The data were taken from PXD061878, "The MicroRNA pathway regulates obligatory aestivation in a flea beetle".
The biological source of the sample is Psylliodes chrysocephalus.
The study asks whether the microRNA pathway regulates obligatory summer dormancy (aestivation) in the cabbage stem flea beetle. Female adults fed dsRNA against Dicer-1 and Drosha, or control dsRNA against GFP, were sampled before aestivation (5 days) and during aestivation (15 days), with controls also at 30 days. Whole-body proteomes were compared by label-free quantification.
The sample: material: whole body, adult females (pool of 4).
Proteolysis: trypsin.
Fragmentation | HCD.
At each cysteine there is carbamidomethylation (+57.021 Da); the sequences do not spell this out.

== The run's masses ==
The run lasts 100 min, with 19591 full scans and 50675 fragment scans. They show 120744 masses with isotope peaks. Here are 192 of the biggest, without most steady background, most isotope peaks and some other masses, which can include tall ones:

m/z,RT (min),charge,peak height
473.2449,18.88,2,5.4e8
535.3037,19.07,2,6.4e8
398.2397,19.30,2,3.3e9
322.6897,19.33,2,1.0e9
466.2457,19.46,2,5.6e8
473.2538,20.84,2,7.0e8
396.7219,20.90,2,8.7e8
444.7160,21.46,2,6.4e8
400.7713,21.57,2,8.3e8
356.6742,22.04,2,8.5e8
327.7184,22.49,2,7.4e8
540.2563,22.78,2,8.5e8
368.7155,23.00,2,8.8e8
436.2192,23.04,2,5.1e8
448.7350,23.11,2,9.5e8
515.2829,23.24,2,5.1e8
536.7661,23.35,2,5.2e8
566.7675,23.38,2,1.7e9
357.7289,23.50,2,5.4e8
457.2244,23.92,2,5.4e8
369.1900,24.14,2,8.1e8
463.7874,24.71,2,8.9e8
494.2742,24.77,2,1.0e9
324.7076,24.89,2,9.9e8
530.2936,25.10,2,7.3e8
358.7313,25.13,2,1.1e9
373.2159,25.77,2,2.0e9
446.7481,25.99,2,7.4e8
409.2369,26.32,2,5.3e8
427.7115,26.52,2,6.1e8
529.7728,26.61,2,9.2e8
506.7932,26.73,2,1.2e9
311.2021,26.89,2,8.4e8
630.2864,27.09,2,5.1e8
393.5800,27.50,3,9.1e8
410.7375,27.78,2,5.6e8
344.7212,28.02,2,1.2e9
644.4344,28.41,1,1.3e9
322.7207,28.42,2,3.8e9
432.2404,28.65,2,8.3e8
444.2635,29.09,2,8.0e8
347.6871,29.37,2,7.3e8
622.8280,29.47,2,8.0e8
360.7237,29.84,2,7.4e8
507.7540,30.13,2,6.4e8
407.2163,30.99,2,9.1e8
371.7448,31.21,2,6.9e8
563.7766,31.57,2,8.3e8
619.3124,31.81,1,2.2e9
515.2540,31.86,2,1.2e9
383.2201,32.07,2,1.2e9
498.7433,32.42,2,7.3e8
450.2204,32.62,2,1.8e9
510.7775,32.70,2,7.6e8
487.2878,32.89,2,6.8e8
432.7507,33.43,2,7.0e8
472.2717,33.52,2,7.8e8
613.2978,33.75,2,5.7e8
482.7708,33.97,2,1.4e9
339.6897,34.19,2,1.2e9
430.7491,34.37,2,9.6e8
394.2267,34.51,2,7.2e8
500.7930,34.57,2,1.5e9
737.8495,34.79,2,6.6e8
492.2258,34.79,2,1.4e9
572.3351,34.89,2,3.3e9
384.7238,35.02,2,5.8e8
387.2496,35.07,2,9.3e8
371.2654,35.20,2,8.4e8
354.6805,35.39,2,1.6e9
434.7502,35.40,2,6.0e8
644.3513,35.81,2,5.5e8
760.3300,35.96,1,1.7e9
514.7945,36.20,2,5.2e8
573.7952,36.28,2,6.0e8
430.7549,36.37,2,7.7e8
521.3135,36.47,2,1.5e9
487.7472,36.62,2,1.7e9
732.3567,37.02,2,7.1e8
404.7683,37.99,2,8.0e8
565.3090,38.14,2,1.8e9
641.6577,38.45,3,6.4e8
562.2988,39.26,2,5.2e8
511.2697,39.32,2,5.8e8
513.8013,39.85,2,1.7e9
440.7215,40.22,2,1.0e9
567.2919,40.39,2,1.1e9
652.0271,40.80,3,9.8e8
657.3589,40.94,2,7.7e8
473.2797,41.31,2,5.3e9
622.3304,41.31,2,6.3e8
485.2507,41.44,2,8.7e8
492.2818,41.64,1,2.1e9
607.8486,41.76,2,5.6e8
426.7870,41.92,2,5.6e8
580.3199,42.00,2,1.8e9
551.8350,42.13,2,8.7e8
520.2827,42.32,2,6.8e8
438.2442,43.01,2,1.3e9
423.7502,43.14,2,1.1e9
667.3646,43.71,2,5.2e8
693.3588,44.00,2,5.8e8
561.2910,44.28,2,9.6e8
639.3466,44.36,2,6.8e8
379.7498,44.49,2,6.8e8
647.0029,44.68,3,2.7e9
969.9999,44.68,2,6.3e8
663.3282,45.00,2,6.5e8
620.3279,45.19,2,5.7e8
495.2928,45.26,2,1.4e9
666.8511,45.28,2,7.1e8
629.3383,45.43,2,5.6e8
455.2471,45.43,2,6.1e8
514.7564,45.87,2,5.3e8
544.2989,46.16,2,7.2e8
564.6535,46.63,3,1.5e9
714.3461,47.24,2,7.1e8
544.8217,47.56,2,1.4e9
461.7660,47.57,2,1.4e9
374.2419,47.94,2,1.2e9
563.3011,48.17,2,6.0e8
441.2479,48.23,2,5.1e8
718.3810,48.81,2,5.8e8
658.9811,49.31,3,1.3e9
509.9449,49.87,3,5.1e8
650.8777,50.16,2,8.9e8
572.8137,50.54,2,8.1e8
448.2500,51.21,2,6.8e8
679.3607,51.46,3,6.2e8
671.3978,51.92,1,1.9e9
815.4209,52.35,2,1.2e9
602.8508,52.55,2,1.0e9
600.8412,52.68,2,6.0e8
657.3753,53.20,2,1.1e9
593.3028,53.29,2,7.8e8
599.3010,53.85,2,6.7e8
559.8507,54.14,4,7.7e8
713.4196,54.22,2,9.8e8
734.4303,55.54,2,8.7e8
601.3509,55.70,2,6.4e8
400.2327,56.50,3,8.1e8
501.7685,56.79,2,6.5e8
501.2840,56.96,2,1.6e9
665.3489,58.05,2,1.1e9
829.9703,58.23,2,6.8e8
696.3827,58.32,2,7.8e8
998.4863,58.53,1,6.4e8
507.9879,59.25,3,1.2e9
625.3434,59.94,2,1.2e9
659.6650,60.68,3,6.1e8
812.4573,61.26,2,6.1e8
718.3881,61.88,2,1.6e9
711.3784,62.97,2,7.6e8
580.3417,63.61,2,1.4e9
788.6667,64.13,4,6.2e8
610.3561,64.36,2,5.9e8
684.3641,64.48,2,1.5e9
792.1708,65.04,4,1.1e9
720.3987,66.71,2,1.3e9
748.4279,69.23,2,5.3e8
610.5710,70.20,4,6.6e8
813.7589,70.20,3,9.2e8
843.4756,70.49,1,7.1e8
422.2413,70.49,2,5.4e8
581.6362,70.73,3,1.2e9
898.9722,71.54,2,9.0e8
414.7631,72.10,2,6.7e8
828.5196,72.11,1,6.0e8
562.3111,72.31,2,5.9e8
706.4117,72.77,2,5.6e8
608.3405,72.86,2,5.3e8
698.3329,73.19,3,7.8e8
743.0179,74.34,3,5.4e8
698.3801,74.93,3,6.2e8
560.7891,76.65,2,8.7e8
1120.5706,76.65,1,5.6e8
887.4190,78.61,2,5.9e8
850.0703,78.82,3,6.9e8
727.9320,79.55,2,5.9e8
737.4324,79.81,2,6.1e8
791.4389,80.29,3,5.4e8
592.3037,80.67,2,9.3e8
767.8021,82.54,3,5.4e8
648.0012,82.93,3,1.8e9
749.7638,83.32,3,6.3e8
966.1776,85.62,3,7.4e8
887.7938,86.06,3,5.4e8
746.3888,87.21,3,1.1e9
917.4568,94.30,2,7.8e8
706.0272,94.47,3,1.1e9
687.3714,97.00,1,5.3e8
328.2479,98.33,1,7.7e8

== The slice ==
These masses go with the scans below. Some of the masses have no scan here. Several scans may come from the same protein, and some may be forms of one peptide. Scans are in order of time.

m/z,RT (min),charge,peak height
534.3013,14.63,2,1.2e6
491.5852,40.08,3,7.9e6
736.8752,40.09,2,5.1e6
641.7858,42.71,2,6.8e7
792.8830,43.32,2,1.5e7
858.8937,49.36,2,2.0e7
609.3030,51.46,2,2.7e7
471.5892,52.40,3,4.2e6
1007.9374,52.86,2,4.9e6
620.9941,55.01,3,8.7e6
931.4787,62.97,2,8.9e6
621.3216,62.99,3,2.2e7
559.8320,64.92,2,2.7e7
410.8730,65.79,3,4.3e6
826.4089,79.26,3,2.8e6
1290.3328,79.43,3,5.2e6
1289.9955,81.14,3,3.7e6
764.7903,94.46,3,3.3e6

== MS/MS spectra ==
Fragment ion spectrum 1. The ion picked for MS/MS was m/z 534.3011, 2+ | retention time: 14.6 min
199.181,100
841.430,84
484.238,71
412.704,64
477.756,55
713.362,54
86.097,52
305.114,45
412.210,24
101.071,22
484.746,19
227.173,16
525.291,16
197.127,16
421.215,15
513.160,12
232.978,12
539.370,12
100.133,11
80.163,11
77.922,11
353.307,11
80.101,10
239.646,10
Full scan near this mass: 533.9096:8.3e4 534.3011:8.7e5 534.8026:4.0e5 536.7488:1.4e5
Top hit: LLQTSHAAAR - 90%
Protein: Uncharacterized protein (PSYICH_LOCUS15105, A0A9P0GMM2)
Assignments:
199.181,100 (a2)
841.430,84 (y8)
484.238,71 (?)
412.704,64 (y8-NH3++)
477.756,55 (y9++)
713.362,54 (y7)
86.097,52 (immonium L/I)
305.114,45 (?)
412.210,24 (y8-H2O++)
101.071,22 (immonium Q)
484.746,19 (?)
227.173,16 (b2)
525.291,16 (y5)
197.127,16 (?)
421.215,15 (y8++)
513.160,12 (?)
232.978,12 (?)
539.370,12 (?)
100.133,11 (?)
80.163,11 (?)
77.922,11 (?)
353.307,11 (?)
80.101,10 (?)
239.646,10 (?)

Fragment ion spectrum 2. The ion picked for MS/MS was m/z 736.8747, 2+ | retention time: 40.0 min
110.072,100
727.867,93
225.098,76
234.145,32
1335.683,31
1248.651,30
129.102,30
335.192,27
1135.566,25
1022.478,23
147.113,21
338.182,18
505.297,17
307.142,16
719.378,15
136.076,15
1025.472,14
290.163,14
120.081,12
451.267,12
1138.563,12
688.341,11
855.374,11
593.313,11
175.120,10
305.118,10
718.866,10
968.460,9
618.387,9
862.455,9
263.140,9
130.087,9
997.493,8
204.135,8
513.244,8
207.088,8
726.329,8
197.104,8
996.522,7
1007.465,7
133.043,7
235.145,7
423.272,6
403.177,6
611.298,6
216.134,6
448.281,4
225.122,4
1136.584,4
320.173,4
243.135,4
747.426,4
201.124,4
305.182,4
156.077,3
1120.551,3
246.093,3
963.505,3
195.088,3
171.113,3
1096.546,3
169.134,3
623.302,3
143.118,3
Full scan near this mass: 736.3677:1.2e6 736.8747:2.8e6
Top hit: HSLLCDELGLTSK - 99%
Protein: Uncharacterized protein (PSYICH_LOCUS15105, A0A9P0GMM2)
Assignments:
110.072,100 (immonium H)
727.867,93 (p-H2O++)
225.098,76 (b2)
234.145,32 (y2)
1335.683,31 (y12)
1248.651,30 (y11)
129.102,30 (y1-H2O)
335.192,27 (y3)
1135.566,25 (y10)
1022.478,23 (y9)
147.113,21 (y1)
338.182,18 (b3)
505.297,17 (y5)
307.142,16 (?)
719.378,15 (?)
136.076,15 (?)
1025.472,14 (b9)
290.163,14 (?)
120.081,12 (?)
451.267,12 (b4)
1138.563,12 (b10)
688.341,11 (?)
855.374,11 (b7)
593.313,11 (?)
175.120,10 (?)
305.118,10 (?)
718.866,10 (?)
968.460,9 (b8)
618.387,9 (y6)
862.455,9 (y8)
263.140,9 (?)
130.087,9 (y1-NH3)
997.493,8 (?)
204.135,8 (?)
513.244,8 (b9++)
207.088,8 (b2-H2O)
726.329,8 (b6)
197.104,8 (a2)
996.522,7 (?)
1007.465,7 (b9-H2O)
133.043,7 (immonium C(cam))
235.145,7 (y2 isotope)
423.272,6 (a4)
403.177,6 (?)
611.298,6 (b5)
216.134,6 (y2-H2O)
448.281,4 (y4)
225.122,4 (int. EL-H2O)
1136.584,4 (?)
320.173,4 (b3-H2O)
243.135,4 (int. EL)
747.426,4 (y7)
201.124,4 (int. SL)
305.182,4 (?)
156.077,3 (?)
1120.551,3 (b10-H2O)
246.093,3 (?)
963.505,3 (?)
195.088,3 (?)
171.113,3 (int. LG)
1096.546,3 (?)
169.134,3 (?)
623.302,3 (?)
143.118,3 (int. LG-CO)

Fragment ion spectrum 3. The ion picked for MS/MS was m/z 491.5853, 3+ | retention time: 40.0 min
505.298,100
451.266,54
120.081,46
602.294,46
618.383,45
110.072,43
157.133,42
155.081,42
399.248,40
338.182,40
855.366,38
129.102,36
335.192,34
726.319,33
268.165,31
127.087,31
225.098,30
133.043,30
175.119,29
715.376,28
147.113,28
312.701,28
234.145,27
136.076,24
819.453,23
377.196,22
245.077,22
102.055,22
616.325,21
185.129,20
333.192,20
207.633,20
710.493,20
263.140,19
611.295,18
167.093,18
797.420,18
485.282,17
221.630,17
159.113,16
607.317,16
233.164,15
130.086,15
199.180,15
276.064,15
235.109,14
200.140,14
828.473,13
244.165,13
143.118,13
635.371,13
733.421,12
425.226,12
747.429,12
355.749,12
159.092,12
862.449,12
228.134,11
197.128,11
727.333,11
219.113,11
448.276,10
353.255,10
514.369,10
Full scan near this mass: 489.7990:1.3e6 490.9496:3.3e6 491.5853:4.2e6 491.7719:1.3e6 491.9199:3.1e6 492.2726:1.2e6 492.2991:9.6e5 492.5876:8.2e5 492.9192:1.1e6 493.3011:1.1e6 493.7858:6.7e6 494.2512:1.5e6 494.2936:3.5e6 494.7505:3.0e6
Same neutral mass as scan 2, in a different charge state and at about the same time. The peaks in common include that scan's y1, y2, y3, y4, y5, y6, y7 and y8.
Top hit: HSLLCDELGLTSK - 99%
Protein: Uncharacterized protein (PSYICH_LOCUS15105, A0A9P0GMM2)
Assignments:
505.298,100 (y5)
451.266,54 (b4)
120.081,46 (?)
602.294,46 (?)
618.383,45 (y6)
110.072,43 (immonium H)
157.133,42 (?)
155.081,42 (?)
399.248,40 (?)
338.182,40 (b3)
855.366,38 (b7)
129.102,36 (y1-H2O)
335.192,34 (y3)
726.319,33 (b6)
268.165,31 (?)
127.087,31 (?)
225.098,30 (b2)
133.043,30 (immonium C(cam))
175.119,29 (?)
715.376,28 (?)
147.113,28 (y1)
312.701,28 (?)
234.145,27 (y2)
136.076,24 (?)
819.453,23 (?)
377.196,22 (?)
245.077,22 (?)
102.055,22 (immonium E)
616.325,21 (?)
185.129,20 (?)
333.192,20 (?)
207.633,20 (?)
710.493,20 (?)
263.140,19 (?)
611.295,18 (b5)
167.093,18 (?)
797.420,18 (?)
485.282,17 (?)
221.630,17 (?)
159.113,16 (?)
607.317,16 (?)
233.164,15 (?)
130.086,15 (y1-NH3)
199.180,15 (?)
276.064,15 (?)
235.109,14 (?)
200.140,14 (?)
828.473,13 (?)
244.165,13 (?)
143.118,13 (?)
635.371,13 (?)
733.421,12 (?)
425.226,12 (?)
747.429,12 (y7)
355.749,12 (?)
159.092,12 (?)
862.449,12 (y8)
228.134,11 (?)
197.128,11 (?)
727.333,11 (?)
219.113,11 (?)
448.276,10 (y4)
353.255,10 (?)
514.369,10 (?)

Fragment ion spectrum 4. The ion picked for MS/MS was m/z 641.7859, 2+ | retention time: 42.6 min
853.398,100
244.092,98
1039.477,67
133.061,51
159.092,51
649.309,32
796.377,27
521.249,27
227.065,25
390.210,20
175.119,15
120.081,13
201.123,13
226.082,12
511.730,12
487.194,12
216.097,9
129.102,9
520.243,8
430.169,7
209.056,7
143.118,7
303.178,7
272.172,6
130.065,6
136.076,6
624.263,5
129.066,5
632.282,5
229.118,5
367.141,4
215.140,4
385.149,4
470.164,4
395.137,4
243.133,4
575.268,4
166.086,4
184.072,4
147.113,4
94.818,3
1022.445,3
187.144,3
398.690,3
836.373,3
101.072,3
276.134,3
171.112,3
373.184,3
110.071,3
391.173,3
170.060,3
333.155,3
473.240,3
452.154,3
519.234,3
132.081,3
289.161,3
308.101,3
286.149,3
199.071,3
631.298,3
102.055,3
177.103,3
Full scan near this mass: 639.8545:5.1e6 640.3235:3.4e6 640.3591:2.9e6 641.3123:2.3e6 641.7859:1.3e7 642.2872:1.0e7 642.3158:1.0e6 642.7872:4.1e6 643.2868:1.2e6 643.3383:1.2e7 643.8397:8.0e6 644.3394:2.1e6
Top hit: DQWGFQMSQR - 99%
Protein: Beta-ureidopropionase (PSYICH_LOCUS4799, A0A9P0G6J3)
Assignments:
853.398,100 (y7)
244.092,98 (b2)
1039.477,67 (y8)
133.061,51 (?)
159.092,51 (immonium W)
649.309,32 (y5)
796.377,27 (y6)
521.249,27 (y4)
227.065,25 (b2-NH3)
390.210,20 (y3)
175.119,15 (y1)
120.081,13 (immonium F)
201.123,13 (?)
226.082,12 (b2-H2O)
511.730,12 (y8-NH3++)
487.194,12 (b4)
216.097,9 (a2)
129.102,9 (?)
520.243,8 (y8++)
430.169,7 (b3)
209.056,7 (?)
143.118,7 (?)
303.178,7 (y2)
272.172,6 (?)
130.065,6 (?)
136.076,6 (?)
624.263,5 (?)
129.066,5 (?)
632.282,5 (y5-NH3)
229.118,5 (?)
367.141,4 (?)
215.140,4 (?)
385.149,4 (?)
470.164,4 (b4-NH3)
395.137,4 (?)
243.133,4 (?)
575.268,4 (y9-H2O++)
166.086,4 (?)
184.072,4 (?)
147.113,4 (?)
94.818,3 (?)
1022.445,3 (y8-NH3)
187.144,3 (?)
398.690,3 (y6++)
836.373,3 (y7-NH3)
101.072,3 (immonium Q)
276.134,3 (int. FQ)
171.112,3 (?)
373.184,3 (y3-NH3)
110.071,3 (?)
391.173,3 (?)
170.060,3 (?)
333.155,3 (int. GFQ)
473.240,3 (?)
452.154,3 (?)
519.234,3 (int. QWGF)
132.081,3 (?)
289.161,3 (?)
308.101,3 (?)
286.149,3 (y2-NH3)
199.071,3 (?)
631.298,3 (y5-H2O)
102.055,3 (?)
177.103,3 (?)

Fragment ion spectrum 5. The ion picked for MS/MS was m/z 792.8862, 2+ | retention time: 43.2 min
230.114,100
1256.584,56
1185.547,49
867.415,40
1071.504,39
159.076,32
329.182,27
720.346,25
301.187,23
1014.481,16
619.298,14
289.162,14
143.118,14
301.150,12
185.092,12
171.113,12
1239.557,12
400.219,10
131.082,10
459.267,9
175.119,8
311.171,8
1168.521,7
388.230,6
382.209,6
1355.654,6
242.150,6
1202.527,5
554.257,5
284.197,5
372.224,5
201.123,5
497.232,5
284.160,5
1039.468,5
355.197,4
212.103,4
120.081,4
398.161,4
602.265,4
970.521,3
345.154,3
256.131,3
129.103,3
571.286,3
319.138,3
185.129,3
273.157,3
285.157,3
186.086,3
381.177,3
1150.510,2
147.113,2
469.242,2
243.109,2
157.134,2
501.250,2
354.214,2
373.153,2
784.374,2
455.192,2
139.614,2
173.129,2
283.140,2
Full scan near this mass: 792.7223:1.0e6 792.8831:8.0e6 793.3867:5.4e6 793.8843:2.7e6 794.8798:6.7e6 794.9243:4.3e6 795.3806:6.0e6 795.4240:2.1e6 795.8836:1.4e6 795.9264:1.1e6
Top hit: SAAVANGFFTCAVNR - 99%
Protein: Beta-ureidopropionase (PSYICH_LOCUS4799, A0A9P0G6J3)
Assignments:
230.114,100 (b3)
1256.584,56 (y11)
1185.547,49 (y10)
867.415,40 (y7)
1071.504,39 (y9)
159.076,32 (b2)
329.182,27 (b4)
720.346,25 (y6)
301.187,23 (a4)
1014.481,16 (y8)
619.298,14 (y5)
289.162,14 (y2)
143.118,14 (int. AV-CO)
301.150,12 (?)
185.092,12 (?)
171.113,12 (int. AV)
1239.557,12 (y11-NH3)
400.219,10 (b5)
131.082,10 (a2)
459.267,9 (y4)
175.119,8 (y1)
311.171,8 (b4-H2O)
1168.521,7 (y10-NH3)
388.230,6 (y3)
382.209,6 (b5-H2O)
1355.654,6 (y12)
242.150,6 (int. AAV)
1202.527,5 (?)
554.257,5 (b7-NH3)
284.197,5 (?)
372.224,5 (a5)
201.123,5 (?)
497.232,5 (b6-NH3)
284.160,5 (?)
1039.468,5 (?)
355.197,4 (?)
212.103,4 (b3-H2O)
120.081,4 (immonium F)
398.161,4 (?)
602.265,4 (?)
970.521,3 (?)
345.154,3 (?)
256.131,3 (?)
129.103,3 (?)
571.286,3 (b7)
319.138,3 (int. NGF)
185.129,3 (?)
273.157,3 (?)
285.157,3 (int. VAN)
186.086,3 (int. AN)
381.177,3 (?)
1150.510,2 (?)
147.113,2 (?)
469.242,2 (?)
243.109,2 (int. ANG)
157.134,2 (?)
501.250,2 (?)
354.214,2 (?)
373.153,2 (?)
784.374,2 (p-NH3++)
455.192,2 (?)
139.614,2 (?)
173.129,2 (?)
283.140,2 (?)

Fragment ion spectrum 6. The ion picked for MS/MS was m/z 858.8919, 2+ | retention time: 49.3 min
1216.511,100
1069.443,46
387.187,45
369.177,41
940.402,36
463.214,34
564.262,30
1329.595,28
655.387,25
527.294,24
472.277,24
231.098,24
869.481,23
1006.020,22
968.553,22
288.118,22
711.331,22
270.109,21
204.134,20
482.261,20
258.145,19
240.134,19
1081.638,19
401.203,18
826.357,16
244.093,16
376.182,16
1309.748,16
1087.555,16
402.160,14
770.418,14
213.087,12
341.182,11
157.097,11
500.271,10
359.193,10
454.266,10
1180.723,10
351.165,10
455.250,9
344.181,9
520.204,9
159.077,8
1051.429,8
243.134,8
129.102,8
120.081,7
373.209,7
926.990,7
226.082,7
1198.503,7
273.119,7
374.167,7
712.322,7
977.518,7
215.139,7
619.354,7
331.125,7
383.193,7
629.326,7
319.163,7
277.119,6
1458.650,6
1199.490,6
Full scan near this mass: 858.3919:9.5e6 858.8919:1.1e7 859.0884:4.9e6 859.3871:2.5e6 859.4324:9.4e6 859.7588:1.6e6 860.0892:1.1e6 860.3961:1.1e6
Top hit: VGTEIFENDFTSGDGK with an M+1 precursor - 99%
Protein: Beta-ureidopropionase (PSYICH_LOCUS4799, A0A9P0G6J3)
Assignments:
1216.511,100 (y11)
1069.443,46 (y10)
387.187,45 (b4)
369.177,41 (b4-H2O)
940.402,36 (y9)
463.214,34 (y5)
564.262,30 (y6)
1329.595,28 (y12)
655.387,25 (?)
527.294,24 (?)
472.277,24 (a5)
231.098,24 (int. TE)
869.481,23 (?)
1006.020,22 (?)
968.553,22 (?)
288.118,22 (int. GTE)
711.331,22 (y7)
270.109,21 (int. GTE-H2O)
204.134,20 (y2)
482.261,20 (b5-H2O)
258.145,19 (b3)
240.134,19 (b3-H2O)
1081.638,19 (?)
401.203,18 (int. GTEI)
826.357,16 (y8)
244.093,16 (int. EN)
376.182,16 (y4)
1309.748,16 (?)
1087.555,16 (?)
402.160,14 (?)
770.418,14 (?)
213.087,12 (int. TE-H2O)
341.182,11 (?)
157.097,11 (b2)
500.271,10 (b5)
359.193,10 (a4)
454.266,10 (?)
1180.723,10 (?)
351.165,10 (?)
455.250,9 (?)
344.181,9 (int. TEI)
520.204,9 (?)
159.077,8 (int. GT)
1051.429,8 (y10-H2O)
243.134,8 (int. EI)
129.102,8 (a2)
120.081,7 (immonium F)
373.209,7 (?)
926.990,7 (?)
226.082,7 (int. EN-H2O)
1198.503,7 (y11-H2O)
273.119,7 (?)
374.167,7 (?)
712.322,7 (?)
977.518,7 (?)
215.139,7 (int. EI-CO)
619.354,7 (?)
331.125,7 (?)
383.193,7 (?)
629.326,7 (b6-H2O)
319.163,7 (y3)
277.119,6 (int. FE)
1458.650,6 (y13)
1199.490,6 (y11-NH3)

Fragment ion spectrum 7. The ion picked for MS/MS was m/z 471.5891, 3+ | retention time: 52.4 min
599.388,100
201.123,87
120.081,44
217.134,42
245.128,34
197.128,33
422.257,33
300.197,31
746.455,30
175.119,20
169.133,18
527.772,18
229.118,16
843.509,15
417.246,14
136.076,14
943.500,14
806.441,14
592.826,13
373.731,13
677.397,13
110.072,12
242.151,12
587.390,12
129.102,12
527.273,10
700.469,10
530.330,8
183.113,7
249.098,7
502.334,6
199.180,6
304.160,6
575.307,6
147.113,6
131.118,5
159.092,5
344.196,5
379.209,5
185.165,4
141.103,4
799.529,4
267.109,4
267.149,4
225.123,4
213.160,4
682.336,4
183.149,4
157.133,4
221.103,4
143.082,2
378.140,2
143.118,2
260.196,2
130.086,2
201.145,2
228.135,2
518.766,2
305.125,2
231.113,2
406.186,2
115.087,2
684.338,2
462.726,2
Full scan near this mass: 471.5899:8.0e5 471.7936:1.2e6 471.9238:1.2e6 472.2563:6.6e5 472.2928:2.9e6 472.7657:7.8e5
Top hit: DLLQHEFLLER - 99%
Protein: non-specific serine/threonine protein kinase (PSYICH_LOCUS9368, A0A9P0CTE5)
Assignments:
599.388,100 (?)
201.123,87 (a2)
120.081,44 (immonium F)
217.134,42 (?)
245.128,34 (?)
197.128,33 (?)
422.257,33 (?)
300.197,31 (?)
746.455,30 (?)
175.119,20 (y1)
169.133,18 (?)
527.772,18 (y8-NH3++)
229.118,16 (b2)
843.509,15 (?)
417.246,14 (y3)
136.076,14 (?)
943.500,14 (y7)
806.441,14 (y6)
592.826,13 (y9++)
373.731,13 (?)
677.397,13 (y5)
110.072,12 (immonium H)
242.151,12 (?)
587.390,12 (?)
129.102,12 (?)
527.273,10 (y8-H2O++)
700.469,10 (?)
530.330,8 (y4)
183.113,7 (?)
249.098,7 (?)
502.334,6 (?)
199.180,6 (?)
304.160,6 (y2)
575.307,6 (?)
147.113,6 (?)
131.118,5 (?)
159.092,5 (?)
344.196,5 (?)
379.209,5 (int. LQH)
185.165,4 (?)
141.103,4 (?)
799.529,4 (?)
267.109,4 (?)
267.149,4 (?)
225.123,4 (?)
213.160,4 (?)
682.336,4 (?)
183.149,4 (?)
157.133,4 (?)
221.103,4 (?)
143.082,2 (?)
378.140,2 (?)
143.118,2 (?)
260.196,2 (?)
130.086,2 (?)
201.145,2 (?)
228.135,2 (?)
518.766,2 (?)
305.125,2 (?)
231.113,2 (?)
406.186,2 (?)
115.087,2 (?)
684.338,2 (?)
462.726,2 (?)
Probable second peptide in the scan: VPFPLTLR (2+, m/z 471.79): 197.128 b2; 344.196 b3; 502.334 y4; 599.388 y5; 746.455 y6; 843.509 y7

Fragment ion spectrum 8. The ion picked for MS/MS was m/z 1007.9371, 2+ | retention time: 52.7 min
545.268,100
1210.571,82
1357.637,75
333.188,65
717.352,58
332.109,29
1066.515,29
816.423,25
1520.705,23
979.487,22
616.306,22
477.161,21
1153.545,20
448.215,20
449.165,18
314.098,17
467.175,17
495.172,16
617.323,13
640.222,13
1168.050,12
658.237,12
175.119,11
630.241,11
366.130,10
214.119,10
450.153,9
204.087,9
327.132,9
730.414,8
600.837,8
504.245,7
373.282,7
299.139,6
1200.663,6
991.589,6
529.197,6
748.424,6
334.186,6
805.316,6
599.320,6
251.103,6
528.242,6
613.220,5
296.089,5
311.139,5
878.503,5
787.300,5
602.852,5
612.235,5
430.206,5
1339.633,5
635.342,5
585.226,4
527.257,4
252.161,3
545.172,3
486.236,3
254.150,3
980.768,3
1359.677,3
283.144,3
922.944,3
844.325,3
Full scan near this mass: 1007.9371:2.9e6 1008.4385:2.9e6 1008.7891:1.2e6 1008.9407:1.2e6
Top hit: ESDYYFGSSYVTAPN(+0.98)GTR - 99%
Protein: Beta-ureidopropionase (PSYICH_LOCUS4799, A0A9P0G6J3)
Assignments:
545.268,100 (y5)
1210.571,82 (y12)
1357.637,75 (y13)
333.188,65 (y3)
717.352,58 (y7)
332.109,29 (b3)
1066.515,29 (y10)
816.423,25 (y8)
1520.705,23 (y14)
979.487,22 (y9)
616.306,22 (y6)
477.161,21 (b4-H2O)
1153.545,20 (y11)
448.215,20 (y4)
449.165,18 (?)
314.098,17 (b3-H2O)
467.175,17 (a4)
495.172,16 (b4)
617.323,13 (?)
640.222,13 (b5-H2O)
1168.050,12 (?)
658.237,12 (b5)
175.119,11 (y1)
630.241,11 (a5)
366.130,10 (int. SDY)
214.119,10 (?)
450.153,9 (?)
204.087,9 (?)
327.132,9 (int. YY)
730.414,8 (?)
600.837,8 (?)
504.245,7 (?)
373.282,7 (?)
299.139,6 (int. YY-CO)
1200.663,6 (?)
991.589,6 (?)
529.197,6 (int. SDYY)
748.424,6 (?)
334.186,6 (?)
805.316,6 (?)
599.320,6 (?)
251.103,6 (int. SY)
528.242,6 (y5-NH3)
613.220,5 (?)
296.089,5 (?)
311.139,5 (int. YF)
878.503,5 (?)
787.300,5 (b6-H2O)
602.852,5 (?)
612.235,5 (?)
430.206,5 (y4-H2O)
1339.633,5 (y13-H2O)
635.342,5 (?)
585.226,4 (?)
527.257,4 (y5-H2O)
252.161,3 (?)
545.172,3 (?)
486.236,3 (?)
254.150,3 (?)
980.768,3 (?)
1359.677,3 (?)
283.144,3 (int. YF-CO)
922.944,3 (?)
844.325,3 (?)

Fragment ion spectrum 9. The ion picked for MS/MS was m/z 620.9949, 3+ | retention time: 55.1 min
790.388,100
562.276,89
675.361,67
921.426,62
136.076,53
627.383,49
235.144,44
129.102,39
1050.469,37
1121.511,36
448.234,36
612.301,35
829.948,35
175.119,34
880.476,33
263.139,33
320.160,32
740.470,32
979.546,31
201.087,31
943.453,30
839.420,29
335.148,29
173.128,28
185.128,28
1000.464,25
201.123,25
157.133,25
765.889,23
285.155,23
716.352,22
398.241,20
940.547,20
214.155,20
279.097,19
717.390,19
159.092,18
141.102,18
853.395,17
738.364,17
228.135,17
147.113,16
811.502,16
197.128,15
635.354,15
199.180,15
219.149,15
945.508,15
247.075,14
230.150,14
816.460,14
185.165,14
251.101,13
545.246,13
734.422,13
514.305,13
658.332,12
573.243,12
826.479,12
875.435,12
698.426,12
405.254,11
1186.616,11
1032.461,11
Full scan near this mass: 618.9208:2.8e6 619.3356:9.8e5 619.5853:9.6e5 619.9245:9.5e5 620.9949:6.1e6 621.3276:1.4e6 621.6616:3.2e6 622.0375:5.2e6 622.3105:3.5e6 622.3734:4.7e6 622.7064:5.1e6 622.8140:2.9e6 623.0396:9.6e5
Top hit: TKNGLLIAEMDLNLCR - 99%
Protein: Beta-ureidopropionase (PSYICH_LOCUS4799, A0A9P0G6J3)
Assignments:
790.388,100 (y6)
562.276,89 (y4)
675.361,67 (y5)
921.426,62 (y7)
136.076,53 (?)
627.383,49 (b6)
235.144,44 (?)
129.102,39 (?)
1050.469,37 (y8)
1121.511,36 (y9)
448.234,36 (y3)
612.301,35 (?)
829.948,35 (?)
175.119,34 (y1)
880.476,33 (?)
263.139,33 (?)
320.160,32 (?)
740.470,32 (b7)
979.546,31 (?)
201.087,31 (int. AE)
943.453,30 (?)
839.420,29 (?)
335.148,29 (y2)
173.128,28 (?)
185.128,28 (int. IA)
1000.464,25 (?)
201.123,25 (?)
157.133,25 (int. IA-CO)
765.889,23 (?)
285.155,23 (int. NGL)
716.352,22 (?)
398.241,20 (int. NGLL)
940.547,20 (b9)
214.155,20 (?)
279.097,19 (?)
717.390,19 (?)
159.092,18 (?)
141.102,18 (?)
853.395,17 (?)
738.364,17 (?)
228.135,17 (int. LN)
147.113,16 (?)
811.502,16 (b8)
197.128,15 (?)
635.354,15 (?)
199.180,15 (?)
219.149,15 (?)
945.508,15 (?)
247.075,14 (int. MD)
230.150,14 (b2)
816.460,14 (?)
185.165,14 (?)
251.101,13 (?)
545.246,13 (y4-NH3)
734.422,13 (?)
514.305,13 (?)
658.332,12 (y5-NH3)
573.243,12 (?)
826.479,12 (?)
875.435,12 (?)
698.426,12 (?)
405.254,11 (?)
1186.616,11 (b11)
1032.461,11 (y8-H2O)

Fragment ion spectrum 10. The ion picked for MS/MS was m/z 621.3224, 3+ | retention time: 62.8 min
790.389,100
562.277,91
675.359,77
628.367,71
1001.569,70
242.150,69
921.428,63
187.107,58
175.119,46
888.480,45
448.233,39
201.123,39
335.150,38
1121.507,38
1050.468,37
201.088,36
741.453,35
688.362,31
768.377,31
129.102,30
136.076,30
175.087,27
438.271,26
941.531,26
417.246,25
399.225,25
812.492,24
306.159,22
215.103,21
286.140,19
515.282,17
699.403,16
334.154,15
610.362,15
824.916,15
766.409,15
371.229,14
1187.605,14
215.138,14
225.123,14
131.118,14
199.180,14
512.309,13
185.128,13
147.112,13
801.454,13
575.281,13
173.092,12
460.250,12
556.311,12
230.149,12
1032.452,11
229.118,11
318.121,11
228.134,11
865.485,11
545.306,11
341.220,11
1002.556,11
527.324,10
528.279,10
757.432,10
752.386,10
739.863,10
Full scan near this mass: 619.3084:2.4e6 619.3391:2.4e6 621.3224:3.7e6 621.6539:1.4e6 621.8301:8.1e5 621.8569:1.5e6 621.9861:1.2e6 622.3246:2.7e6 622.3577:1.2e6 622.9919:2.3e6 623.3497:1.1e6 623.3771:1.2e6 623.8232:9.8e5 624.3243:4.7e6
Against scan 9, this peptide measures about 0.98 Da heavier. Shared peaks include scan 9's y2, y3, y4, y5, y6, y7, y8 and y9. Shifted by that mass: scan 9's b6 to 628.367, b7 to 741.453, b8 to 812.492, b9 to 941.531, b11 to 1187.605.
Top hit: TKN(+0.98)GLLIAEMDLNLCR - 95%
Protein: Beta-ureidopropionase (PSYICH_LOCUS4799, A0A9P0G6J3)
Assignments:
790.389,100 (y6)
562.277,91 (y4)
675.359,77 (y5)
628.367,71 (b6)
1001.569,70 (?)
242.150,69 (?)
921.428,63 (y7)
187.107,58 (?)
175.119,46 (y1)
888.480,45 (?)
448.233,39 (y3)
201.123,39 (int. DL-CO)
335.150,38 (y2)
1121.507,38 (y9)
1050.468,37 (y8)
201.088,36 (int. AE)
741.453,35 (b7)
688.362,31 (?)
768.377,31 (?)
129.102,30 (?)
136.076,30 (?)
175.087,27 (?)
438.271,26 (?)
941.531,26 (b9)
417.246,25 (?)
399.225,25 (int. N(+0.98)GLL)
812.492,24 (b8)
306.159,22 (?)
215.103,21 (?)
286.140,19 (int. N(+0.98)GL)
515.282,17 (b5)
699.403,16 (?)
334.154,15 (?)
610.362,15 (b6-H2O)
824.916,15 (?)
766.409,15 (?)
371.229,14 (b7++)
1187.605,14 (b11)
215.138,14 (?)
225.123,14 (?)
131.118,14 (?)
199.180,14 (?)
512.309,13 (?)
185.128,13 (int. IA)
147.112,13 (?)
801.454,13 (?)
575.281,13 (?)
173.092,12 (b3++)
460.250,12 (?)
556.311,12 (?)
230.149,12 (b2)
1032.452,11 (y8-H2O)
229.118,11 (int. DL)
318.121,11 (y2-NH3)
228.134,11 (int. LN)
865.485,11 (?)
545.306,11 (?)
341.220,11 (int. LNL)
1002.556,11 (?)
527.324,10 (?)
528.279,10 (b10-NH3++)
757.432,10 (?)
752.386,10 (?)
739.863,10 (?)

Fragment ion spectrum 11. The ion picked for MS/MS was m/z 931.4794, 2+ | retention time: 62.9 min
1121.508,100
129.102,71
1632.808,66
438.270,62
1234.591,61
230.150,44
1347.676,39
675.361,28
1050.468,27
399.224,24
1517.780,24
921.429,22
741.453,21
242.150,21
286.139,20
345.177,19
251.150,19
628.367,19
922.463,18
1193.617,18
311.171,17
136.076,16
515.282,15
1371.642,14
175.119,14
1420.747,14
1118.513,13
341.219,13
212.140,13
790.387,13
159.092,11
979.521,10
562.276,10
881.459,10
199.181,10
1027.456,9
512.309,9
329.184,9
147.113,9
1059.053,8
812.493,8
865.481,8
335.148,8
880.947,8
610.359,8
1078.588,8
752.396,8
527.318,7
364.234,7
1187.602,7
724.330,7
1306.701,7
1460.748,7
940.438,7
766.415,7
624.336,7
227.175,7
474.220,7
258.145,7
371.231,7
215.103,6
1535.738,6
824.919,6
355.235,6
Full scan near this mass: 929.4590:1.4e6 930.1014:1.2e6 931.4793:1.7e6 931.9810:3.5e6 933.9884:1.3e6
The same neutral mass as scan 10, in a different charge state and at about the same time. The peaks in common include that scan's y1, y2, y4, y5, y6, y7, y8 and y9.
Top hit: TKN(+0.98)GLLIAEMDLNLCR - 99%
Protein: Beta-ureidopropionase (PSYICH_LOCUS4799, A0A9P0G6J3)
Assignments:
1121.508,100 (y9)
129.102,71 (?)
1632.808,66 (y14)
438.270,62 (?)
1234.591,61 (y10)
230.150,44 (b2)
1347.676,39 (y11)
675.361,28 (y5)
1050.468,27 (y8)
399.224,24 (int. N(+0.98)GLL)
1517.780,24 (y13)
921.429,22 (y7)
741.453,21 (b7)
242.150,21 (?)
286.139,20 (int. N(+0.98)GL)
345.177,19 (b3)
251.150,19 (?)
628.367,19 (b6)
922.463,18 (?)
1193.617,18 (?)
311.171,17 (?)
136.076,16 (?)
515.282,15 (b5)
1371.642,14 (?)
175.119,14 (y1)
1420.747,14 (?)
1118.513,13 (?)
341.219,13 (int. LNL)
212.140,13 (b2-H2O)
790.387,13 (y6)
159.092,11 (?)
979.521,10 (?)
562.276,10 (y4)
881.459,10 (?)
199.181,10 (int. LL-CO)
1027.456,9 (?)
512.309,9 (?)
329.184,9 (?)
147.113,9 (?)
1059.053,8 (?)
812.493,8 (b8)
865.481,8 (?)
335.148,8 (y2)
880.947,8 (y15++)
610.359,8 (b6-H2O)
1078.588,8 (?)
752.396,8 (?)
527.318,7 (?)
364.234,7 (?)
1187.602,7 (b11)
724.330,7 (?)
1306.701,7 (?)
1460.748,7 (y12)
940.438,7 (?)
766.415,7 (?)
624.336,7 (?)
227.175,7 (int. LL)
474.220,7 (?)
258.145,7 (?)
371.231,7 (?)
215.103,6 (?)
1535.738,6 (?)
824.919,6 (?)
355.235,6 (?)

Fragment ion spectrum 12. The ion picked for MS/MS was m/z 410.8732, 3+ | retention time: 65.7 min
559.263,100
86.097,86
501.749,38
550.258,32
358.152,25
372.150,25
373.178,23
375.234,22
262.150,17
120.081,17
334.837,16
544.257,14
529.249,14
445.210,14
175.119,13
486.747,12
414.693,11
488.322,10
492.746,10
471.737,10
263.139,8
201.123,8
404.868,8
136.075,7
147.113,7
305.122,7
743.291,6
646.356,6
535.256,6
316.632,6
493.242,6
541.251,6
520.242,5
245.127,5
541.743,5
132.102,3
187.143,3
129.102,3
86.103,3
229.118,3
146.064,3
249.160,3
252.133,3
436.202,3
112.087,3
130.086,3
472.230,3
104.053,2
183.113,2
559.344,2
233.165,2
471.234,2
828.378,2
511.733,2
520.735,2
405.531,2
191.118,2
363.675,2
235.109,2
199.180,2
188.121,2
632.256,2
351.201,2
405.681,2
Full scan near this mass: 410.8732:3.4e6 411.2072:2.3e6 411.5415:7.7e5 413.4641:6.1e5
Top hit: LDLYAELLSR plus a calcium ion in place of two protons (+37.947 Da), site not determined - 90%
Protein: Beta-ureidopropionase (PSYICH_LOCUS4799, A0A9P0G6J3)
Assignments:
559.263,100 (y9++)
86.097,86 (immonium L/I)
501.749,38 (y8++)
550.258,32 (y9-H2O++)
358.152,25 (?)
372.150,25 (?)
373.178,23 (y9+++)
375.234,22 (y3)
262.150,17 (y2)
120.081,17 (?)
334.837,16 (y8+++)
544.257,14 (?)
529.249,14 (?)
445.210,14 (y7++)
175.119,13 (y1)
486.747,12 (?)
414.693,11 (?)
488.322,10 (y4)
492.746,10 (y8-H2O++)
471.737,10 (?)
263.139,8 (?)
201.123,8 (a2)
404.868,8 (p-H2O+++)
136.075,7 (immonium Y)
147.113,7 (?)
305.122,7 (?)
743.291,6 (b6)
646.356,6 (?)
535.256,6 (?)
316.632,6 (?)
493.242,6 (y8-NH3++)
541.251,6 (?)
520.242,5 (?)
245.127,5 (y2-NH3)
541.743,5 (?)
132.102,3 (?)
187.143,3 (?)
129.102,3 (?)
86.103,3 (?)
229.118,3 (b2)
146.064,3 (?)
249.160,3 (?)
252.133,3 (?)
436.202,3 (y7-H2O++)
112.087,3 (immonium R-NH3)
130.086,3 (?)
472.230,3 (?)
104.053,2 (?)
183.113,2 (?)
559.344,2 (?)
233.165,2 (?)
471.234,2 (?)
828.378,2 (?)
511.733,2 (?)
520.735,2 (?)
405.531,2 (?)
191.118,2 (?)
363.675,2 (y6++)
235.109,2 (int. YA)
199.180,2 (?)
188.121,2 (y3++)
632.256,2 (?)
351.201,2 (?)
405.681,2 (?)

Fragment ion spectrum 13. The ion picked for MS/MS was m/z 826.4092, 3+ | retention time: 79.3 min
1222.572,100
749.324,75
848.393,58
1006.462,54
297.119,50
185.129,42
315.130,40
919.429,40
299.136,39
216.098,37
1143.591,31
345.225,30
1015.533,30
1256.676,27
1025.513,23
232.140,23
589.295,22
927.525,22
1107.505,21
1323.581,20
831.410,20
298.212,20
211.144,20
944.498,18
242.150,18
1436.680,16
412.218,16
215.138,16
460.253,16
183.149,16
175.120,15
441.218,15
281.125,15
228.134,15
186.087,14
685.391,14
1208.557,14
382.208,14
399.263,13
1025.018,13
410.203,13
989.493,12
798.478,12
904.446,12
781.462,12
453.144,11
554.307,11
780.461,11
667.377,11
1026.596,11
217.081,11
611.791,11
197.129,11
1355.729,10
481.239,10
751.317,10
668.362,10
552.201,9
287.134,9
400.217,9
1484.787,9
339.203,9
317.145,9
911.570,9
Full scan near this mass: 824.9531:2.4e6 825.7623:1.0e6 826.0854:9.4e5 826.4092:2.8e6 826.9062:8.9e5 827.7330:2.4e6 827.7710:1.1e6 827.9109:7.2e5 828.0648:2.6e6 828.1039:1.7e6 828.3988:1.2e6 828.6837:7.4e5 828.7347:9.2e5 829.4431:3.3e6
Top hit: EGQIAAVCYEVLQAINYLHER with an M+1 precursor - 90%
Protein: non-specific serine/threonine protein kinase (PSYICH_LOCUS9368, A0A9P0CTE5)
Assignments:
1222.572,100 (?)
749.324,75 (?)
848.393,58 (?)
1006.462,54 (?)
297.119,50 (b3-H2O)
185.129,42 (?)
315.130,40 (b3)
919.429,40 (?)
299.136,39 (?)
216.098,37 (?)
1143.591,31 (y9)
345.225,30 (?)
1015.533,30 (y8)
1256.676,27 (y10)
1025.513,23 (y17++ isotope)
232.140,23 (?)
589.295,22 (?)
927.525,22 (?)
1107.505,21 (?)
1323.581,20 (?)
831.410,20 (y6)
298.212,20 (?)
211.144,20 (?)
944.498,18 (y7)
242.150,18 (int. AAV)
1436.680,16 (?)
412.218,16 (?)
215.138,16 (?)
460.253,16 (?)
183.149,16 (?)
175.120,15 (y1)
441.218,15 (y3)
281.125,15 (?)
228.134,15 (?)
186.087,14 (?)
685.391,14 (?)
1208.557,14 (?)
382.208,14 (?)
399.263,13 (?)
1025.018,13 (y17++)
410.203,13 (b4-H2O)
989.493,12 (y16++)
798.478,12 (?)
904.446,12 (y14++)
781.462,12 (?)
453.144,11 (int. CYE)
554.307,11 (y4)
780.461,11 (?)
667.377,11 (?)
1026.596,11 (?)
217.081,11 (?)
611.791,11 (?)
197.129,11 (?)
1355.729,10 (y11)
481.239,10 (b5-H2O)
751.317,10 (?)
668.362,10 (?)
552.201,9 (?)
287.134,9 (a3)
400.217,9 (?)
1484.787,9 (y12)
339.203,9 (?)
317.145,9 (?)
911.570,9 (?)

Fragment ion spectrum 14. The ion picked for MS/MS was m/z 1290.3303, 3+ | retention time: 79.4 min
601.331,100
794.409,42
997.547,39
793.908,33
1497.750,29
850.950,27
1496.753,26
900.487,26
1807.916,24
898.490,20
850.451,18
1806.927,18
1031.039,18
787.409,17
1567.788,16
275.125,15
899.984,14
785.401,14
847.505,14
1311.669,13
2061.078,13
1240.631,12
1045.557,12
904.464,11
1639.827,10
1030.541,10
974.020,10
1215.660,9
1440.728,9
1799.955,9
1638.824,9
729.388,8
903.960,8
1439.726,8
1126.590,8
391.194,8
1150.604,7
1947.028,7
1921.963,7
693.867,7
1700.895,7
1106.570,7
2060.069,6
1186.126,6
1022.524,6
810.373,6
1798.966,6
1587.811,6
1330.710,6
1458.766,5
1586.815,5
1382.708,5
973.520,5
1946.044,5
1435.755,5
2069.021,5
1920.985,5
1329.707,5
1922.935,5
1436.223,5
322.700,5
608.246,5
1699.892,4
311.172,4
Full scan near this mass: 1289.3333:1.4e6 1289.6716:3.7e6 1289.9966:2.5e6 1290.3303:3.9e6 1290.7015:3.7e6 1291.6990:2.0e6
Top hit: HHPVNSLIFGLNGAEIVFN(+0.98)PAAAGGAANEPLWPIESR with an M+2 precursor - 80% or HHPVNSLIFGLNGAEIVFNPAAAGGAANEPLWPIESR with an M+3 precursor - 10%
Deamidation and a 13C precursor both add about 1 Da.
Protein: Beta-ureidopropionase (PSYICH_LOCUS4799, A0A9P0G6J3)
Assignments, taking the likeliest candidate:
601.331,100 (y5)
794.409,42 (b15++ isotope)
997.547,39 (y8)
793.908,33 (b15++)
1497.750,29 (y14 isotope)
850.950,27 (b16++ isotope)
1496.753,26 (y14)
900.487,26 (y7)
1807.916,24 (y18 isotope)
898.490,20 (b8)
850.451,18 (b16++)
1806.927,18 (y18)
1031.039,18 (b19++)
787.409,17 (y6)
1567.788,16 (y15)
275.125,15 (b2)
899.984,14 (b17++)
785.401,14 (b7)
847.505,14 (?)
1311.669,13 (y11)
2061.078,13 (?)
1240.631,12 (y10)
1045.557,12 (b9)
904.464,11 (y18++ isotope)
1639.827,10 (y16 isotope)
1030.541,10 (?)
974.020,10 (b18++ isotope)
1215.660,9 (b11)
1440.728,9 (b14-NH3)
1799.955,9 (b17 isotope)
1638.824,9 (y16)
729.388,8 (b14++)
903.960,8 (y18++)
1439.726,8 (y13)
1126.590,8 (y9)
391.194,8 (y3)
1150.604,7 (b22++)
1947.028,7 (?)
1921.963,7 (?)
693.867,7 (b13++)
1700.895,7 (b16 isotope)
1106.570,7 (b21-NH3++)
2060.069,6 (?)
1186.126,6 (b23++)
1022.524,6 (b19-NH3++)
810.373,6 (?)
1798.966,6 (b17)
1587.811,6 (b15 isotope)
1330.710,6 (b12 isotope)
1458.766,5 (?)
1586.815,5 (b15)
1382.708,5 (y12)
973.520,5 (b18++)
1946.044,5 (b18)
1435.755,5 (?)
2069.021,5 (y20)
1920.985,5 (?)
1329.707,5 (b12)
1922.935,5 (?)
1436.223,5 (?)
322.700,5 (?)
608.246,5 (?)
1699.892,4 (b16)
311.172,4 (int. PVN)

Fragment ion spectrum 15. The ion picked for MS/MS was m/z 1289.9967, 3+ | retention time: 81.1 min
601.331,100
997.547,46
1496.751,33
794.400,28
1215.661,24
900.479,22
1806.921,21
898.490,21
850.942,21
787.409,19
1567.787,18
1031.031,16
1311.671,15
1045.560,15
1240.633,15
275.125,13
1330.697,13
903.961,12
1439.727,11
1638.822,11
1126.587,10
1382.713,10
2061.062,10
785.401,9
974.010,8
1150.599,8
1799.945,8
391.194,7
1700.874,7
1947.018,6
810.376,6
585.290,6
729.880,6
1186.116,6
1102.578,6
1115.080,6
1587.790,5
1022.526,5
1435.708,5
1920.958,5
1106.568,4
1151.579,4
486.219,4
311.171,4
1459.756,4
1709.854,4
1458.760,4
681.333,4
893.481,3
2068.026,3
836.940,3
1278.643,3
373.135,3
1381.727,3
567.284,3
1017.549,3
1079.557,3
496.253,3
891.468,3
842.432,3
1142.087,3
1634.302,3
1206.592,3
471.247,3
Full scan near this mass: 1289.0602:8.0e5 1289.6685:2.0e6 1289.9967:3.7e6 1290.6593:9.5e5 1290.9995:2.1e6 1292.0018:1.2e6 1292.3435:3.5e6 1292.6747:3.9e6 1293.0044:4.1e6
Top hit: HHPVNSLIFGLN(+0.98)GAEIVFNPAAAGGAANEPLWPIESR with an M+1 precursor - 90%
Protein: Beta-ureidopropionase (PSYICH_LOCUS4799, A0A9P0G6J3)
Assignments:
601.331,100 (y5)
997.547,46 (y8)
1496.751,33 (y14)
794.400,28 (b15++)
1215.661,24 (b11)
900.479,22 (?)
1806.921,21 (y18)
898.490,21 (b8)
850.942,21 (b16++)
787.409,19 (y6)
1567.787,18 (y15)
1031.031,16 (b19++)
1311.671,15 (y11)
1045.560,15 (b9)
1240.633,15 (y10)
275.125,13 (b2)
1330.697,13 (b12)
903.961,12 (y18++)
1439.727,11 (y13)
1638.822,11 (y16)
1126.587,10 (y9)
1382.713,10 (y12)
2061.062,10 (b19)
785.401,9 (b7)
974.010,8 (b18++)
1150.599,8 (b22++)
1799.945,8 (b17)
391.194,7 (y3)
1700.874,7 (b16)
1947.018,6 (b18)
810.376,6 (?)
585.290,6 (b5)
729.880,6 (b14++)
1186.116,6 (b23++)
1102.578,6 (b10)
1115.080,6 (b21++)
1587.790,5 (b15)
1022.526,5 (b19-NH3++)
1435.708,5 (b29++)
1920.958,5 (y19)
1106.568,4 (b21-NH3++)
1151.579,4 (?)
486.219,4 (?)
311.171,4 (int. PVN)
1459.756,4 (b14 isotope)
1709.854,4 (y17)
1458.760,4 (b14)
681.333,4 (?)
893.481,3 (?)
2068.026,3 (y20)
836.940,3 (?)
1278.643,3 (b26++)
373.135,3 (int. N(+0.98)GAE)
1381.727,3 (?)
567.284,3 (b5-H2O)
1017.549,3 (?)
1079.557,3 (b20++)
496.253,3 (?)
891.468,3 (b17-H2O++)
842.432,3 (b16-NH3++)
1142.087,3 (b22-NH3++)
1634.302,3 (?)
1206.592,3 (?)
471.247,3 (b4)

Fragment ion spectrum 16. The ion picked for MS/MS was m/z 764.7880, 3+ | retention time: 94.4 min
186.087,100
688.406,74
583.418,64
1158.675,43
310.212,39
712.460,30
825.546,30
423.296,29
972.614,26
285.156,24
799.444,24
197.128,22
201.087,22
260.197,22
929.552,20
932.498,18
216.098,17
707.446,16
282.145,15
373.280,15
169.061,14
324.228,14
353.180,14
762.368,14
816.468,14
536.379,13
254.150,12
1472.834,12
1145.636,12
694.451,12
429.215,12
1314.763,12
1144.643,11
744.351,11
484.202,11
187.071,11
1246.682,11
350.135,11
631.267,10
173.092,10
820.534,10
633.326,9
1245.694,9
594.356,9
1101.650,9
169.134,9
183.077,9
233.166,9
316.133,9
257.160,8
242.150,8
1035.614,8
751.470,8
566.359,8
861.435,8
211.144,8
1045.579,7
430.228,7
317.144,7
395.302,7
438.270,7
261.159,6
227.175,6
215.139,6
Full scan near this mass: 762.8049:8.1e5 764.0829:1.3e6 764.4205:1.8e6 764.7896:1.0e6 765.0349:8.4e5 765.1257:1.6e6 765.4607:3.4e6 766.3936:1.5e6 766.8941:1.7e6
Top hit: ANVPVLLISAGVGEFLEPLLIK - 99%
Protein: 5'-nucleotidase (PSYICH_LOCUS7246, A0A9P0CWP1)
Assignments:
186.087,100 (b2)
688.406,74 (?)
583.418,64 (y5)
1158.675,43 (y10)
310.212,39 (int. PVL)
712.460,30 (y6)
825.546,30 (y7)
423.296,29 (int. PVLL)
972.614,26 (y8)
285.156,24 (b3)
799.444,24 (?)
197.128,22 (int. VP)
201.087,22 (?)
260.197,22 (y2)
929.552,20 (?)
932.498,18 (?)
216.098,17 (int. SAG)
707.446,16 (b7)
282.145,15 (?)
373.280,15 (y3)
169.061,14 (b2-NH3)
324.228,14 (int. PLL)
353.180,14 (?)
762.368,14 (?)
816.468,14 (?)
536.379,13 (int. PVLLI)
254.150,12 (?)
1472.834,12 (y14)
1145.636,12 (?)
694.451,12 (y6-H2O)
429.215,12 (?)
1314.763,12 (y12)
1144.643,11 (?)
744.351,11 (?)
484.202,11 (?)
187.071,11 (int. GE)
1246.682,11 (?)
350.135,11 (?)
631.267,10 (?)
173.092,10 (?)
820.534,10 (b8)
633.326,9 (?)
1245.694,9 (?)
594.356,9 (b6)
1101.650,9 (y9)
169.134,9 (int. VP-CO)
183.077,9 (?)
233.166,9 (int. FL-CO)
316.133,9 (?)
257.160,8 (a3)
242.150,8 (?)
1035.614,8 (b11)
751.470,8 (?)
566.359,8 (?)
861.435,8 (?)
211.144,8 (int. PL)
1045.579,7 (?)
430.228,7 (?)
317.144,7 (?)
395.302,7 (?)
438.270,7 (?)
261.159,6 (int. FL)
227.175,6 (int. LL)
215.139,6 (?)
Probable second peptide in the scan: EAVSDFLVALTSQLQPSMLLK (3+, m/z 764.08): 201.087 b2; 688.406 y6; 762.368 b7; 816.468 y7; 861.435 b8; 929.552 y8; 1144.643 y10; 1245.694 y11

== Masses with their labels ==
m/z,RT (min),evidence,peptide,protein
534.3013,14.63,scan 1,LLQTSHAAAR,Uncharacterized protein (A0A9P0GMM2)
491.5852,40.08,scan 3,HSLLCDELGLTSK,Uncharacterized protein (A0A9P0GMM2)
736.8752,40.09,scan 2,HSLLCDELGLTSK,Uncharacterized protein (A0A9P0GMM2)
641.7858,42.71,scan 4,DQWGFQMSQR,Beta-ureidopropionase (A0A9P0G6J3)
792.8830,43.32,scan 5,SAAVANGFFTCAVNR,Beta-ureidopropionase (A0A9P0G6J3)
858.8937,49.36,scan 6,VGTEIFENDFTSGDGK with an M+1 precursor,Beta-ureidopropionase (A0A9P0G6J3)
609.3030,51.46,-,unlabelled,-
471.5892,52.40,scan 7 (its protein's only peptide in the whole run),DLLQHEFLLER,non-specific serine/threonine protein kinase (A0A9P0CTE5) (rests on one peptide)
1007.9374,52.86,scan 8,ESDYYFGSSYVTAPN(+0.98)GTR,Beta-ureidopropionase (A0A9P0G6J3)
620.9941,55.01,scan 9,TKNGLLIAEMDLNLCR,Beta-ureidopropionase (A0A9P0G6J3)
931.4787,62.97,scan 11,TKN(+0.98)GLLIAEMDLNLCR,Beta-ureidopropionase (A0A9P0G6J3)
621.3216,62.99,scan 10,TKN(+0.98)GLLIAEMDLNLCR,Beta-ureidopropionase (A0A9P0G6J3)
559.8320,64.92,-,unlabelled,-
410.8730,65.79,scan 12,"LDLYAELLSR, carrying a calcium ion in place of two protons (+37.947 Da) at an undetermined site",Beta-ureidopropionase (A0A9P0G6J3)
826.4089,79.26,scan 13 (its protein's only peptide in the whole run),EGQIAAVCYEVLQAINYLHER with an M+1 precursor,non-specific serine/threonine protein kinase (A0A9P0CTE5) (rests on one peptide)
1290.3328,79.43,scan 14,HHPVNSLIFGLNGAEIVFN(+0.98)PAAAGGAANEPLWPIESR with an M+2 precursor (uncertain),Beta-ureidopropionase (A0A9P0G6J3)
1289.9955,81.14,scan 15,HHPVNSLIFGLN(+0.98)GAEIVFNPAAAGGAANEPLWPIESR with an M+1 precursor,Beta-ureidopropionase (A0A9P0G6J3)
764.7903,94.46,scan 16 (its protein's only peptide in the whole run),ANVPVLLISAGVGEFLEPLLIK,5'-nucleotidase (A0A9P0CWP1) (rests on one peptide)

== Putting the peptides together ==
- Scans 1, 2 and 3: 2 peptides of Uncharacterized protein (PSYICH_LOCUS15105, A0A9P0GMM2). These scans cover residues 48-70 of its 115 residues.
- Scans 4, 5, 6, 8, 9, 10, 11, 12, 14 and 15: 7 peptides of Beta-ureidopropionase (PSYICH_LOCUS4799, A0A9P0G6J3). These scans cover residues 236-303, 308-325, 332-347 and 351-370 of its 385 residues.
- Scans 7 and 13: 2 peptides of non-specific serine/threonine protein kinase (PSYICH_LOCUS9368, A0A9P0CTE5). These scans cover residues 316-336 and 466-476 of its 496 residues.